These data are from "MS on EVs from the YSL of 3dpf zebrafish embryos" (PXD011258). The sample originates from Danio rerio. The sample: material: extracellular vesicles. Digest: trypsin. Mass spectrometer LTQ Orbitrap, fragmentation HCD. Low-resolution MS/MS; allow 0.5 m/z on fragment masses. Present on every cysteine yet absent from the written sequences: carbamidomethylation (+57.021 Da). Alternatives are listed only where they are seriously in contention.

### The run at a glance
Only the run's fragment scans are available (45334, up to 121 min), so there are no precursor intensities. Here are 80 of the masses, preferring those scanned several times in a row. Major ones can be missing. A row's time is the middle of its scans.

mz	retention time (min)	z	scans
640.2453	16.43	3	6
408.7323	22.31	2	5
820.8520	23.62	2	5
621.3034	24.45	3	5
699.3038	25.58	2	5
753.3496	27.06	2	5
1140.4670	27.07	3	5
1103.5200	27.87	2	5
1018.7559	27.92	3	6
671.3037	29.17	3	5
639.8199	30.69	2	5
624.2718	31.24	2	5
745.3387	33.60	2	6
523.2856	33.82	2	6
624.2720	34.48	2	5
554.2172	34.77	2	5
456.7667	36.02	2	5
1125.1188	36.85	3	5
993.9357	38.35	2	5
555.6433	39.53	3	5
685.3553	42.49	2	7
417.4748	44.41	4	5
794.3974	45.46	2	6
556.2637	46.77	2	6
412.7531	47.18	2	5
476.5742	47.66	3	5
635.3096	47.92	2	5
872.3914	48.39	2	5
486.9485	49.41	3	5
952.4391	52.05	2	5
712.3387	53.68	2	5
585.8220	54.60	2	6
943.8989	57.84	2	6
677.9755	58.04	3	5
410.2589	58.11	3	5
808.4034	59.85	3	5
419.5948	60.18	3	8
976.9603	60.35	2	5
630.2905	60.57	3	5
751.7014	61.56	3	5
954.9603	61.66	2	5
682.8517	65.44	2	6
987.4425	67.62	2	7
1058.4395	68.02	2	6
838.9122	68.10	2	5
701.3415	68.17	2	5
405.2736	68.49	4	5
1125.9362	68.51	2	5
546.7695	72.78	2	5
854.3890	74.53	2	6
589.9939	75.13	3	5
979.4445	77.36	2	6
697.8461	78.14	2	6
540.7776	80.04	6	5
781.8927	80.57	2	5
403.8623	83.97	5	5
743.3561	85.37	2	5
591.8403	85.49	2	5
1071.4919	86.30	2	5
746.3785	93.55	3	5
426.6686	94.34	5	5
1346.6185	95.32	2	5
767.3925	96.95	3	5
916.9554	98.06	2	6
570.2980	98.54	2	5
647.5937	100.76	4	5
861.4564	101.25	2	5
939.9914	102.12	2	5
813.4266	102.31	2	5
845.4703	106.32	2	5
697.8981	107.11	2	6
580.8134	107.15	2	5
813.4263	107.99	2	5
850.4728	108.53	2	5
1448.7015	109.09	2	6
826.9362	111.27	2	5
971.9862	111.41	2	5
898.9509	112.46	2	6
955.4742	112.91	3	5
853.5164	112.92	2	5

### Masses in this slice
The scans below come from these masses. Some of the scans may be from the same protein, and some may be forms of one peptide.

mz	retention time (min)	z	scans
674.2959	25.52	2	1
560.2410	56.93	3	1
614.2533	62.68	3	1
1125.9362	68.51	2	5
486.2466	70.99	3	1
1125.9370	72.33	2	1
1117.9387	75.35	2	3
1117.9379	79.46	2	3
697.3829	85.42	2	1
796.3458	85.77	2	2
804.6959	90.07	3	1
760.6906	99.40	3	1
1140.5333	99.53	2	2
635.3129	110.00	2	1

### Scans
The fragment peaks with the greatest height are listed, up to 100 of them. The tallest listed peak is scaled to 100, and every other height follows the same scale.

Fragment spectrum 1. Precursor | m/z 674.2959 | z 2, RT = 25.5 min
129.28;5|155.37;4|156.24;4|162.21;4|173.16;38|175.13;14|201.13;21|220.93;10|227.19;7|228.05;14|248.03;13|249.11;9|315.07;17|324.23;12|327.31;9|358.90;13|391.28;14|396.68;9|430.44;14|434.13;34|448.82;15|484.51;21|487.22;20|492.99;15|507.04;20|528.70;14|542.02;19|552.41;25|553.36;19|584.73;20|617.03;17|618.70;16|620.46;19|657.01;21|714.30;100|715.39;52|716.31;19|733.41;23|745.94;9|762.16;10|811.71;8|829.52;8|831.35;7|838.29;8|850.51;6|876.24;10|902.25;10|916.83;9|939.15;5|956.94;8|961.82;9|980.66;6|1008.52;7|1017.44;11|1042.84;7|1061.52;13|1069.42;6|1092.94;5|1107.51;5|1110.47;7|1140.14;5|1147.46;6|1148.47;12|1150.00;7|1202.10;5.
Peak assignments: {"175.13": "y1", "391.28": "y3", "714.30": "y6", "829.52": "y7", "1147.46": "y10", "201.13": "b2", "173.16": "a2", "715.39": "y6 isotope"}
ID: SLSCADPPESER (99%)

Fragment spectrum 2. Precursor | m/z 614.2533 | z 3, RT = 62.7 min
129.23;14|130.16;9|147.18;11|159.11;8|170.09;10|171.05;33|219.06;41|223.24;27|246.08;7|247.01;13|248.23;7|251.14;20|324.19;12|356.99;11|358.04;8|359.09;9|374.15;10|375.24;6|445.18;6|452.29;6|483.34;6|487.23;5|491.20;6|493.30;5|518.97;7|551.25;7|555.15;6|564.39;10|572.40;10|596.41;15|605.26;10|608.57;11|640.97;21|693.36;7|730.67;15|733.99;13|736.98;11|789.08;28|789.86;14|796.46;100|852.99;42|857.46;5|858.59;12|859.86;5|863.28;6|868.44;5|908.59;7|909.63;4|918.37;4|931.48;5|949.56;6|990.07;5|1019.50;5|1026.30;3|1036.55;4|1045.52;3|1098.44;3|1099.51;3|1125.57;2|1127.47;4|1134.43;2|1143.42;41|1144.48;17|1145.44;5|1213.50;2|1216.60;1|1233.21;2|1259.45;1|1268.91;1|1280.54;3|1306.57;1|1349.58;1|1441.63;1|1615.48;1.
Peak assignments: {"147.18": "y1", "551.25": "y5", "931.48": "y8", "1143.42": "y10", "572.40": "y10(2+)", "1280.54": "y11", "640.97": "y11(2+)", "733.99": "y12(2+)", "863.28": "y14(2+)", "247.01": "b2", "1127.47": "b9", "564.39": "b9(2+)", "356.99": "b3-18", "555.15": "b9-18(2+)", "219.06": "a2", "789.08": "y13-18(2+) or b13-17(2+)", "608.57": "p-18(3+)", "159.11": "immonium W", "1144.48": "y10 isotope"}
ID: DMQWHPDGCYTMATK (99%)

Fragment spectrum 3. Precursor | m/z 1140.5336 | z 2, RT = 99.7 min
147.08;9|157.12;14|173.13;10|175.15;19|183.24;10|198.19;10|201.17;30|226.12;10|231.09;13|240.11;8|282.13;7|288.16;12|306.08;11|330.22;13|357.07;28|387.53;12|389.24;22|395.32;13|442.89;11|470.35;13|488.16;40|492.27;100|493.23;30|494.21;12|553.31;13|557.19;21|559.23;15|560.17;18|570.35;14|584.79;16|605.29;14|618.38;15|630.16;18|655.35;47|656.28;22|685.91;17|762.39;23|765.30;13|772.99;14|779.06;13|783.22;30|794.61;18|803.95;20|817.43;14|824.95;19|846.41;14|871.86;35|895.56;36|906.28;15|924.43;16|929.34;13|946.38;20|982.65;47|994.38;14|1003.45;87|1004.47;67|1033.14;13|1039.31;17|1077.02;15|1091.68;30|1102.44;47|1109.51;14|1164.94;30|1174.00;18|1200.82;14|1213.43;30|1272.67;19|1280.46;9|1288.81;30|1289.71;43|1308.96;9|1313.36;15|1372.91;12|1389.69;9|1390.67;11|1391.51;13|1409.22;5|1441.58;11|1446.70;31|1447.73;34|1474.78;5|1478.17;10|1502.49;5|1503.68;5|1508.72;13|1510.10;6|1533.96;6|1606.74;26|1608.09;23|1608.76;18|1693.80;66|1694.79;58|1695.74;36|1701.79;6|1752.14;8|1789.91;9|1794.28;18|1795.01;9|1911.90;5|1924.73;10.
Peak assignments: {"175.15": "y1", "395.32": "y3", "492.27": "y4", "655.35": "y5", "946.38": "y7", "1003.45": "y8", "1102.44": "y9", "1288.81": "y10", "1389.69": "y11", "1446.70": "y12", "1606.74": "y13", "803.95": "y13(2+)", "1693.80": "y14", "157.12": "b2", "488.16": "b5", "765.30": "y6-18", "929.34": "y7-17", "226.12": "b3-18", "470.35": "b5-18", "1608.76": "b15-17", "493.23": "y4 isotope", "1004.47": "y8 isotope", "1447.73": "y12 isotope", "1694.79": "y14 isotope"}
ID: VGSIMVSCGTWVGYQYPGYR (99%)

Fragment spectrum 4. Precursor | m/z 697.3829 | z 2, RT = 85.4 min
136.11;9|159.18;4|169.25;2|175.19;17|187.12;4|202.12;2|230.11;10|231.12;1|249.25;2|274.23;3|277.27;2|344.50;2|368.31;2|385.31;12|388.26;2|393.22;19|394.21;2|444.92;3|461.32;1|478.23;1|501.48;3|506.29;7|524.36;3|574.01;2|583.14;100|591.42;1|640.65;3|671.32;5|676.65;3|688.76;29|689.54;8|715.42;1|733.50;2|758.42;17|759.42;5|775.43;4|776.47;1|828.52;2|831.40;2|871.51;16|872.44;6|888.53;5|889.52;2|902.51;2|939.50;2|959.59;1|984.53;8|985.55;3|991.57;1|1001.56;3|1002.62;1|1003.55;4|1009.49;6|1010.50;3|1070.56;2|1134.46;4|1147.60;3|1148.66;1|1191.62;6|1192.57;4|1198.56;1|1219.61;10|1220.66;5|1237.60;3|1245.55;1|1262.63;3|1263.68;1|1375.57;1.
Peak assignments: {"175.19": "y1", "385.31": "y3", "775.43": "y6", "388.26": "y6(2+)", "888.53": "y7", "444.92": "y7(2+)", "1001.56": "y8", "501.48": "y8(2+)", "583.14": "y9(2+)", "230.11": "b2", "393.22": "b3", "506.29": "b4", "1009.49": "b8", "1219.61": "b10", "524.36": "y4-17", "758.42": "y6-17", "871.51": "y7-17", "991.57": "b8-18", "202.12": "a2", "1191.62": "a10", "136.11": "immonium Y", "394.21": "b3 isotope", "759.42": "y6-17 isotope", "776.47": "y6 isotope", "872.44": "y7-17 isotope", "889.52": "y7 isotope", "1002.62": "y8 isotope", "1010.50": "b8 isotope", "1220.66": "b10 isotope"}
ID: NDYLLSFRPIR (99%)

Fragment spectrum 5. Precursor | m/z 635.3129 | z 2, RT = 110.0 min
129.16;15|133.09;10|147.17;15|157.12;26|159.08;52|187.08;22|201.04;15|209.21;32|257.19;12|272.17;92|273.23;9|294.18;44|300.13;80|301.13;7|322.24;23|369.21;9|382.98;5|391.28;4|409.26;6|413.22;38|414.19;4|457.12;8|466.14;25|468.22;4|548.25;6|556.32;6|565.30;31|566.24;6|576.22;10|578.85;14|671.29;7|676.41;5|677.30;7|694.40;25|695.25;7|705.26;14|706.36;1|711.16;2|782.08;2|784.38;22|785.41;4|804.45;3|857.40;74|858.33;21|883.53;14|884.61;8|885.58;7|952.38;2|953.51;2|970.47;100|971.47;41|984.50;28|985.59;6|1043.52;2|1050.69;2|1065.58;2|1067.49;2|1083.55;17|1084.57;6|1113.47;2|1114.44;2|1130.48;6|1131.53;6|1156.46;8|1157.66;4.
Peak assignments: {"147.17": "y1", "294.18": "y2", "409.26": "y3", "466.14": "y4", "565.30": "y5", "694.40": "y6", "857.40": "y7", "970.47": "y8", "1130.48": "y9", "300.13": "b2", "413.22": "b3", "576.22": "b4", "705.26": "b5", "804.45": "b6", "129.16": "y1-18", "391.28": "y3-18", "676.41": "y6-18", "952.38": "y8-18", "953.51": "y8-17", "1113.47": "y9-17", "272.17": "a2", "414.19": "b3 isotope", "566.24": "y5 isotope", "695.25": "y6 isotope", "706.36": "b5 isotope", "858.33": "y7 isotope", "971.47": "y8 isotope"}
ID: (+26)-ICLYEVGDFK (90%)

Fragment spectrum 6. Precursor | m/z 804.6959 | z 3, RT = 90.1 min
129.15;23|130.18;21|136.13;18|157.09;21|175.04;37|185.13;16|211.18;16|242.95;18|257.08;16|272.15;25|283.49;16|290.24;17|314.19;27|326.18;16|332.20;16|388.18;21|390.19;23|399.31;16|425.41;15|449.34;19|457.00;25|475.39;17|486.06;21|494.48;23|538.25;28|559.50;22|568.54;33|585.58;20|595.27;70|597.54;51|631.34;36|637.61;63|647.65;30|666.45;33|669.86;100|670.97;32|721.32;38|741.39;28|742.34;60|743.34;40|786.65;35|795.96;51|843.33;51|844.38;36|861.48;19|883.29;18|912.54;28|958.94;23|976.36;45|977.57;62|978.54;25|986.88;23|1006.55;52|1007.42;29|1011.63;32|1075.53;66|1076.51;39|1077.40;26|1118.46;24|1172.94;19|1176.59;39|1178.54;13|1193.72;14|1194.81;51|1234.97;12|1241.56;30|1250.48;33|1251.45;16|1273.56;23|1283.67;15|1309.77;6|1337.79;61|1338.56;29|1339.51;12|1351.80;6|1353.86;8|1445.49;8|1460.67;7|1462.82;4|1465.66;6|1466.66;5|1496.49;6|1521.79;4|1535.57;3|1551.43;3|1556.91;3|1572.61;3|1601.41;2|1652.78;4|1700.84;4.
Peak assignments: {"175.04": "y1", "290.24": "y2", "538.25": "y4", "595.27": "y5", "742.34": "y6", "843.33": "y7", "1006.55": "y8", "1337.79": "y11", "631.34": "b5", "861.48": "b7", "976.36": "b8", "1075.53": "b9", "1011.63": "b17(2+)", "157.09": "y1-18", "272.15": "y2-18", "388.18": "b3-17", "1241.56": "b11-18", "1652.78": "b14-18", "136.13": "immonium Y", "844.38": "y7 isotope", "1007.42": "y8 isotope", "1076.51": "b9 isotope"}
ID: KM(ox)EIIDDDVPSM(ox)YTFGFTDR (99%)

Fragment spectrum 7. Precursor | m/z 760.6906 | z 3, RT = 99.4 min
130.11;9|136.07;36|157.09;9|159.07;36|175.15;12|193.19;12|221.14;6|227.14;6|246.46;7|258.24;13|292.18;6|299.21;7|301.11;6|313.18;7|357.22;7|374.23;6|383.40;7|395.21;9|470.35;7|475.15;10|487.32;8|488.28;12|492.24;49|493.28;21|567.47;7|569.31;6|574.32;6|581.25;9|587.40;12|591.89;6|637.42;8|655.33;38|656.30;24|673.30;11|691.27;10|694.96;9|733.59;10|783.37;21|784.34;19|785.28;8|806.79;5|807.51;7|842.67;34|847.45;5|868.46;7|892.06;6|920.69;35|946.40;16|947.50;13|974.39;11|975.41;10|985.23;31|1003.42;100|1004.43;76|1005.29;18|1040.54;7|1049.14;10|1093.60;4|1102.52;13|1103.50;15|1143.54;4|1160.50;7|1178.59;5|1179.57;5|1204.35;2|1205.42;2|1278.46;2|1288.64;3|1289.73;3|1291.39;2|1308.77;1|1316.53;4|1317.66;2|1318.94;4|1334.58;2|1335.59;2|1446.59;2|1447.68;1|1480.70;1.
Same neutral mass as scan 3, at another charge and at about the same time. The peaks in common include that scan's y3, y4, y5, y7, y8, y9, y10 and y12.
Peak assignments: {"175.15": "y1", "395.21": "y3", "492.24": "y4", "655.33": "y5", "783.37": "y6", "946.40": "y7", "1003.42": "y8", "1102.52": "y9", "1288.64": "y10", "1446.59": "y12", "847.45": "y14(2+)", "157.09": "b2", "357.22": "b4", "488.28": "b5", "587.40": "b6", "1178.59": "b11", "1334.58": "b13", "475.15": "y4-17", "569.31": "b6-18", "974.39": "b10-18", "1160.50": "b11-18", "1316.53": "b13-18", "581.25": "b11-18(2+) or b11-17(2+)", "136.07": "immonium Y", "159.07": "immonium W", "493.28": "y4 isotope", "1004.43": "y8 isotope", "1289.73": "y10 isotope", "1317.66": "b13-18 isotope", "1335.59": "b13 isotope", "1447.68": "y12 isotope"}
ID: VGSIMVSCGTWVGYQYPGYR (99%)

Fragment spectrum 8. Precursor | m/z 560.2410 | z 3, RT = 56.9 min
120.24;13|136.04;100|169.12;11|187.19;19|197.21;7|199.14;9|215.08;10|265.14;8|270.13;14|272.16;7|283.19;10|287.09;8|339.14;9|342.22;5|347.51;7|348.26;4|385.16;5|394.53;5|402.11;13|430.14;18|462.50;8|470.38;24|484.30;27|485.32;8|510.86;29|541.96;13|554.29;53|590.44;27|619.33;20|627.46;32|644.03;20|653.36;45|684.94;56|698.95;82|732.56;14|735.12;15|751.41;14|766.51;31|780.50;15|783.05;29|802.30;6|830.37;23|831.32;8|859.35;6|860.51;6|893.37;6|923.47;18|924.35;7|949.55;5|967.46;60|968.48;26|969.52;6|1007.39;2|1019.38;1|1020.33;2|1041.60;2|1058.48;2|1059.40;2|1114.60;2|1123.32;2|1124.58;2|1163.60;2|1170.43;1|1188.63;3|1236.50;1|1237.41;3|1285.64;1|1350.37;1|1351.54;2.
Peak assignments: {"120.24": "y1", "283.19": "y2", "783.05": "y12(2+)", "270.13": "b2", "385.16": "b3", "830.37": "b6", "967.46": "b7", "484.30": "b7(2+)", "590.44": "b9(2+)", "1236.50": "b10", "698.95": "b11(2+)", "780.50": "b12(2+)", "265.14": "y2-18", "949.55": "b7-18", "554.29": "p-18(3+)", "136.04": "immonium Y", "831.32": "b6 isotope", "968.48": "b7 isotope"}
ID: IRDMQWHPDGCYT (99%)

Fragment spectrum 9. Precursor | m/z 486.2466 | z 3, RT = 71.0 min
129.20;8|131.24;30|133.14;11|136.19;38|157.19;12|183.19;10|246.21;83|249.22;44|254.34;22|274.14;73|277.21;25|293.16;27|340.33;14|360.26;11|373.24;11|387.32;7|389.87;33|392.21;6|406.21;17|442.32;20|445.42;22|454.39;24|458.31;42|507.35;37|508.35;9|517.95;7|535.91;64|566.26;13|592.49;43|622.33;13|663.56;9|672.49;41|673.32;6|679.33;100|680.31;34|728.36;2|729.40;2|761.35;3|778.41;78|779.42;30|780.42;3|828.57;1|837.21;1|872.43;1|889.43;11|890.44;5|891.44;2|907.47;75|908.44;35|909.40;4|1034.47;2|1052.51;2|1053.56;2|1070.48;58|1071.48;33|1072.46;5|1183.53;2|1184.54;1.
Peak assignments: {"360.26": "y3", "507.35": "y4", "622.33": "y5", "340.33": "y6(2+)", "907.47": "y8", "454.39": "y8(2+)", "1070.48": "y9", "535.91": "y9(2+)", "1183.53": "y10", "592.49": "y10(2+)", "672.49": "y11(2+)", "274.14": "b2", "387.32": "b3", "157.19": "y1-18", "889.43": "y8-18", "445.42": "y8-18(2+)", "1052.51": "y9-18", "663.56": "y11-18(2+)", "246.21": "a2", "254.34": "y4(2+) or y7-18(3+)", "389.87": "y7(2+) or b6(2+)", "679.33": "y6 or b5", "778.41": "y7 or b6", "136.19": "immonium Y", "508.35": "y4 isotope", "908.44": "y8 isotope", "1071.48": "y9 isotope", "1184.54": "y10 isotope"}
ID: ICLYEVGDFKGR (99%)

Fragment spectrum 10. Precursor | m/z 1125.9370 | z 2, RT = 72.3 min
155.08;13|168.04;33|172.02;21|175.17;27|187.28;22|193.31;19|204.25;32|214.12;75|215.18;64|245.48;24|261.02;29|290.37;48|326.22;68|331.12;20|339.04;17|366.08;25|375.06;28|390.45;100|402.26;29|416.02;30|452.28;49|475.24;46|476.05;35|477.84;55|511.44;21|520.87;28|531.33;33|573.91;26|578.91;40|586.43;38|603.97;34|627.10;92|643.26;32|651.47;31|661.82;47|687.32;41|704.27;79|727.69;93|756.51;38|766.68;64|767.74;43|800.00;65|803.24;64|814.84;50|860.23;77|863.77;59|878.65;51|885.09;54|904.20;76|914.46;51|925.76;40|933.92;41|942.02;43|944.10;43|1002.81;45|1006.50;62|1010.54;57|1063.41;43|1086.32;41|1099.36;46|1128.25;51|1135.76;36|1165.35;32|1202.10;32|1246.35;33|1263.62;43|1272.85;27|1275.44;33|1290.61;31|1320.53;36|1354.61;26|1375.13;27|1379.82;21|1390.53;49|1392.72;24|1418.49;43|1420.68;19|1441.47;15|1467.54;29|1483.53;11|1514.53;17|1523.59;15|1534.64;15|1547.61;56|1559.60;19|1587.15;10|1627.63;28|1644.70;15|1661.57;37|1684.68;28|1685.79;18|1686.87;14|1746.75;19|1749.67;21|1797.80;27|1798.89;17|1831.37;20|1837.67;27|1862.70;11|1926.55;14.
Peak assignments: {"175.17": "y1", "290.37": "y2", "914.46": "y7", "1418.49": "y11", "1547.61": "y12", "1661.57": "y13", "261.02": "b2", "390.45": "b3", "704.27": "b6", "1644.70": "y13-17", "687.32": "b6-17"}
ID: M(ox)IEISNECMNVCEM(ox)GMDR (75%); or M(ox)IEISNECMNVCEMGM(ox)DR (10%)

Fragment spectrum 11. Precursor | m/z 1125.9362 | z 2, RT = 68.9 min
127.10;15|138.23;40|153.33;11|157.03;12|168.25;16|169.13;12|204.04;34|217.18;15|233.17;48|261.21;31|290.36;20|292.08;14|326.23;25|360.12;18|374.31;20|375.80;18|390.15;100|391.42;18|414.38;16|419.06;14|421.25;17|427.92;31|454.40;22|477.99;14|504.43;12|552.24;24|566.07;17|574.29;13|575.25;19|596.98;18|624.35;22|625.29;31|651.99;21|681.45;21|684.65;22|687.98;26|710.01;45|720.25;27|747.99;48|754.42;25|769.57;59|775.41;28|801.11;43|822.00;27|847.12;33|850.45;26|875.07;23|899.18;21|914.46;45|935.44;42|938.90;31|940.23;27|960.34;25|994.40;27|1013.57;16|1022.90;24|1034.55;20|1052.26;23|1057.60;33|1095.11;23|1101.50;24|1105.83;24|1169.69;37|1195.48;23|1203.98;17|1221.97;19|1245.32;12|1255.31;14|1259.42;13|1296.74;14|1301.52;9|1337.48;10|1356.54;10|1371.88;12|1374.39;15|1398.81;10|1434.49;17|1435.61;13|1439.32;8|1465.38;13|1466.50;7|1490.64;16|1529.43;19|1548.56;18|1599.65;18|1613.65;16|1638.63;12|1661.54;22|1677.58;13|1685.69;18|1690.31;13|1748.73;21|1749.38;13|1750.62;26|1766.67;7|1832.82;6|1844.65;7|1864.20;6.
Peak assignments: {"290.36": "y2", "421.25": "y3", "625.29": "y5", "754.42": "y6", "914.46": "y7", "1013.57": "y8", "710.01": "y11(2+)", "1661.54": "y13", "1748.73": "y14", "875.07": "y14(2+)", "261.21": "b2", "390.15": "b3", "1337.48": "b11", "1844.65": "y15-17", "233.17": "a2"}
ID: M(ox)IEISNECMNVCEM(ox)GMDR (75%); or MIEISNECM(ox)NVCEM(ox)GMDR (20%)

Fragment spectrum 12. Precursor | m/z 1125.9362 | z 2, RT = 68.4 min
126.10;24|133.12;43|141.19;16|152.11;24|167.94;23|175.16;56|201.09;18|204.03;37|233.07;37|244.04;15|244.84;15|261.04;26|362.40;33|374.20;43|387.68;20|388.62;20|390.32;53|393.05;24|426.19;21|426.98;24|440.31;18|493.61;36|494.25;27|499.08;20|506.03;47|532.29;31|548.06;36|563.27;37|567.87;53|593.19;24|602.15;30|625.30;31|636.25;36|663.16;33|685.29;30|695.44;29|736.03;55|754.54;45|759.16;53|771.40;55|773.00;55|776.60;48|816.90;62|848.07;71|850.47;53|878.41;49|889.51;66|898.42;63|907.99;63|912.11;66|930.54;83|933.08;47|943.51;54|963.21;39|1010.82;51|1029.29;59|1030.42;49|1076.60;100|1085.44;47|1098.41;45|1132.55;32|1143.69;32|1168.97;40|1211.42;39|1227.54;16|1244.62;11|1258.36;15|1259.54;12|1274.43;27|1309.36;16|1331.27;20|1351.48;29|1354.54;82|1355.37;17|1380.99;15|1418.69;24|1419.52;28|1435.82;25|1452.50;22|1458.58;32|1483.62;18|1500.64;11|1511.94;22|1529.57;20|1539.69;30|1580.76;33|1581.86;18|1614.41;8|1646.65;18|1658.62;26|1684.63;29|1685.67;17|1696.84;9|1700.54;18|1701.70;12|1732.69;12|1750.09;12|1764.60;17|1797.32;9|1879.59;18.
Peak assignments: {"175.16": "y1", "494.25": "y4", "1029.29": "y8", "1143.69": "y9", "1274.43": "y10", "1764.60": "y14", "374.20": "b3"}
ID: MIEISNECMNVCEM(ox)GM(ox)DR (85%)

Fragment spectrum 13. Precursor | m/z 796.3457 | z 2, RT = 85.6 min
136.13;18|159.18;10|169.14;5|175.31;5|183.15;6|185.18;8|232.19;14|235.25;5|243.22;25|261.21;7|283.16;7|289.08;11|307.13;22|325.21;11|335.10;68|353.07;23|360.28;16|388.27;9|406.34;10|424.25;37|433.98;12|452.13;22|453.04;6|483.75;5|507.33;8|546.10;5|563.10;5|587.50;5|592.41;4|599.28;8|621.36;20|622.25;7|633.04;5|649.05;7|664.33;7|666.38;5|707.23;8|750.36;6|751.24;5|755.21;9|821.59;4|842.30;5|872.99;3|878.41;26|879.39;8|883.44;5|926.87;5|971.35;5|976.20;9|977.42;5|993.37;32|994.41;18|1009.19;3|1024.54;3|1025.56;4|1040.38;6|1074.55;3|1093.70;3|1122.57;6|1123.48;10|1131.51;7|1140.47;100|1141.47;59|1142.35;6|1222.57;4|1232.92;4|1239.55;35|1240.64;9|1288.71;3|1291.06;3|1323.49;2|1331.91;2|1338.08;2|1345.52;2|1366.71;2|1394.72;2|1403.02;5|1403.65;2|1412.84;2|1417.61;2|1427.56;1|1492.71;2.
Peak assignments: {"232.19": "y2", "360.28": "y3", "507.33": "y4", "621.36": "y5", "750.36": "y6", "878.41": "y7", "993.37": "y8", "1140.47": "y9", "1239.55": "y10", "353.07": "b2", "452.13": "b3", "599.28": "b4", "842.30": "b6", "971.35": "b7", "1417.61": "b11", "1122.57": "y9-18", "1123.48": "y9-17", "1222.57": "y10-17", "335.10": "b2-18", "325.21": "a2", "424.25": "a3", "136.13": "immonium Y", "453.04": "b3 isotope", "622.25": "y5 isotope", "879.39": "y7 isotope", "994.41": "y8 isotope", "1141.47": "y9 isotope", "1240.64": "y10 isotope"}
ID: (ac)-M(ox)YVFDQENFQGR (70%)

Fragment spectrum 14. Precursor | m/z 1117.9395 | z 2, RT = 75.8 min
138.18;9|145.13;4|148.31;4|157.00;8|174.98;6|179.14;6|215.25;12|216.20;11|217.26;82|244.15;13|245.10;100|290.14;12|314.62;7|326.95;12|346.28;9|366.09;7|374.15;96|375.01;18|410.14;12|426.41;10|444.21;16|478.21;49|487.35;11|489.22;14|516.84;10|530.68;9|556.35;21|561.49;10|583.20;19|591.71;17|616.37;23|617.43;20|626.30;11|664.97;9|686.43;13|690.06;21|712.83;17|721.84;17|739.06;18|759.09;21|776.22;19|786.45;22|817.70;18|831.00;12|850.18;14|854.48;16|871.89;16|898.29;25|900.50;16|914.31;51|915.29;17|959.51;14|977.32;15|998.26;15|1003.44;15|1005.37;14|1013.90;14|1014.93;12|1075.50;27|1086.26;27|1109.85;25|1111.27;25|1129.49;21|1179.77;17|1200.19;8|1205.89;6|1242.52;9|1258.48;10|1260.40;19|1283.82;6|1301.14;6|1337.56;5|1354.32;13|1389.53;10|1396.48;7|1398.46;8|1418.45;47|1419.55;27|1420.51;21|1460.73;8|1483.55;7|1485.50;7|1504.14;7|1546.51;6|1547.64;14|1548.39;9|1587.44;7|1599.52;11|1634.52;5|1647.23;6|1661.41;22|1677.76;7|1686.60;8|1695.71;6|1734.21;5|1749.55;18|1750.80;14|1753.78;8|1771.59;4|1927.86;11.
Compared with scan 12, this peptide measures about 15.99 Da lighter. The peaks in common include that scan's b3 and y1. Moved by the same mass: scan 12's y4 to 478.21, y10 to 1258.48.
Peak assignments: {"174.98": "y1", "290.14": "y2", "478.21": "y4", "914.31": "y7", "1258.48": "y10", "1418.45": "y11", "1547.64": "y12", "245.10": "b2", "374.15": "b3", "487.35": "b4", "977.32": "b8", "157.00": "y1-18", "556.35": "b5-18", "959.51": "b8-18", "217.26": "a2", "346.28": "a3", "375.01": "b3 isotope", "915.29": "y7 isotope", "1419.55": "y11 isotope"}
ID: MIEISNECMNVCEM(ox)GMDR (55%); or MIEISNECM(ox)NVCEMGMDR (45%)

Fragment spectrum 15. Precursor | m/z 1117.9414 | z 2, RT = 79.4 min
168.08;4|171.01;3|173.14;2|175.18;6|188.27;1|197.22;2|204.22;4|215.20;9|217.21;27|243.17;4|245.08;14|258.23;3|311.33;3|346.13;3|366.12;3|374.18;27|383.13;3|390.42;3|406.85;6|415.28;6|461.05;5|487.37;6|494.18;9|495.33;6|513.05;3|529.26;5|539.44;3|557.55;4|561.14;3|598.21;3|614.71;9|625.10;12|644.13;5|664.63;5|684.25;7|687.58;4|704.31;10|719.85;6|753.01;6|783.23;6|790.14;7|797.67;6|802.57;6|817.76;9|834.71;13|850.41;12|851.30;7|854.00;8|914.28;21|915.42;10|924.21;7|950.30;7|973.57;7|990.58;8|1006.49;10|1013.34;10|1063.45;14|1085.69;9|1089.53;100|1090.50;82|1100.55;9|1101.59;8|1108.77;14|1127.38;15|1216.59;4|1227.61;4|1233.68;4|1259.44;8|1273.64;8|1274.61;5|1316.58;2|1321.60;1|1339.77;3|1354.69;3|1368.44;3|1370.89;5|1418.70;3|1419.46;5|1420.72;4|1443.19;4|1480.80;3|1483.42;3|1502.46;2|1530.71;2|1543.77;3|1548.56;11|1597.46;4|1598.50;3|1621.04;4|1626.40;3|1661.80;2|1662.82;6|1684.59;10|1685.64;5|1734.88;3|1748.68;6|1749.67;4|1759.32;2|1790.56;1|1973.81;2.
Against scan 12, the neutral mass is about 15.99 Da lighter. Shared peaks include scan 12's b3, y1 and y4. Shifted by that mass: that scan's y8 to 1013.34, y9 to 1127.38, y14 to 1748.68.
Peak assignments: {"175.18": "y1", "494.18": "y4", "625.10": "y5", "914.28": "y7", "1013.34": "y8", "1127.38": "y9", "1748.68": "y14", "245.08": "b2", "374.18": "b3", "487.37": "b4", "1321.60": "b11", "217.21": "a2", "346.13": "a3", "1108.77": "p-18(2+)", "915.42": "y7 isotope", "1749.67": "y14 isotope"}
ID: MIEISNECMNVCEMGM(ox)DR (90%); or MIEISNECMNVCEM(ox)GMDR (5%)

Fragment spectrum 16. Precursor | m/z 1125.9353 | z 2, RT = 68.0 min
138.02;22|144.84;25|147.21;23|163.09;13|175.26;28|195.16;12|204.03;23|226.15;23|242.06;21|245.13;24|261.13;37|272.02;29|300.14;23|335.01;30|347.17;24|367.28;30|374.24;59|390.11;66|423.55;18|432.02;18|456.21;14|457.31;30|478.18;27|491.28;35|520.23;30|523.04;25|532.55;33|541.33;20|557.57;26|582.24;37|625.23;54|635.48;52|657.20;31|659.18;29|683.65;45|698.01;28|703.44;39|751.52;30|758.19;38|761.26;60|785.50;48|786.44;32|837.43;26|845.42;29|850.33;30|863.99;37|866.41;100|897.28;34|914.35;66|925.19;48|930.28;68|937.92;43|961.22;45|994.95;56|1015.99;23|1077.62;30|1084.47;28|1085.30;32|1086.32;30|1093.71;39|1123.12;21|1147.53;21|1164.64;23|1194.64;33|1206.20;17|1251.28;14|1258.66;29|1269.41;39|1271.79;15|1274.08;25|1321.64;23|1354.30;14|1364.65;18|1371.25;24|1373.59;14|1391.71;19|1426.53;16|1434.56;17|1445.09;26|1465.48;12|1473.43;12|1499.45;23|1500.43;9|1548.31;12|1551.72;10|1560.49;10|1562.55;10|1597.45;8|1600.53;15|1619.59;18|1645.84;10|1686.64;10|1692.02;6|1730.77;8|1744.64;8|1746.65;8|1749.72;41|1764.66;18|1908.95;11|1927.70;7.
Same precursor as scan 12 and at about the same time. A modification may sit on another residue here, which would move the fragments between the two sites. Recurring here: scan 12's b3, y1 and y14.
Peak assignments: {"175.26": "y1", "478.18": "y4", "625.23": "y5", "914.35": "y7", "1434.56": "y11", "1764.66": "y14", "245.13": "b2", "374.24": "b3", "1746.65": "y14-18"}
ID: MIEISNECM(ox)NVCEM(ox)GMDR (80%); or MIEISNECM(ox)NVCEMGM(ox)DR (5%)

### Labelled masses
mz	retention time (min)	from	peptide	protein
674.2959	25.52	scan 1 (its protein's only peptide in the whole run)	SLSCADPPESER	vps35l (rests on one peptide)
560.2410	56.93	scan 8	IRDMQWHPDGCYT	crybb1l2
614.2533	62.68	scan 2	DMQWHPDGCYTMATK	crybb1l2
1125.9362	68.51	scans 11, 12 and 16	MIEISNECMNVCEM(ox)GM(ox)DR	crybb1l2
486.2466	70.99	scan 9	ICLYEVGDFKGR	crybb1l2
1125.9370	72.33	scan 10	M(ox)IEISNECMNVCEM(ox)GMDR (site uncertain)	crybb1l2
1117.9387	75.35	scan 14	MIEISNECMNVCEM(ox)GMDR (site uncertain)	crybb1l2
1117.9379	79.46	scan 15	MIEISNECMNVCEMGM(ox)DR (site uncertain)	crybb1l2
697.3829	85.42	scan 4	NDYLLSFRPIR	crybb1l2
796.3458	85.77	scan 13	(ac)-M(ox)YVFDQENFQGR (uncertain)	crybb1l2, if the peptide is right
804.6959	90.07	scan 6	KM(ox)EIIDDDVPSM(ox)YTFGFTDR	crybb1l2
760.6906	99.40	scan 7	VGSIMVSCGTWVGYQYPGYR	crybb1l2
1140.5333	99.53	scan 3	VGSIMVSCGTWVGYQYPGYR	crybb1l2
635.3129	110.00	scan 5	(+26)-ICLYEVGDFK	crybb1l2

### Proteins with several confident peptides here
- Scans 2, 3, 4, 5, 6, 7, 8, 9, 10, 11, 12, 14, 15 and 16: 8 peptides of Crystallin, beta B1,-like 2 (crybb1l2, A7E2K5). These scans cover residues 46-63, 106-116, 124-175 and 205-221 of its 221 residues. Scan 13 may belong here too.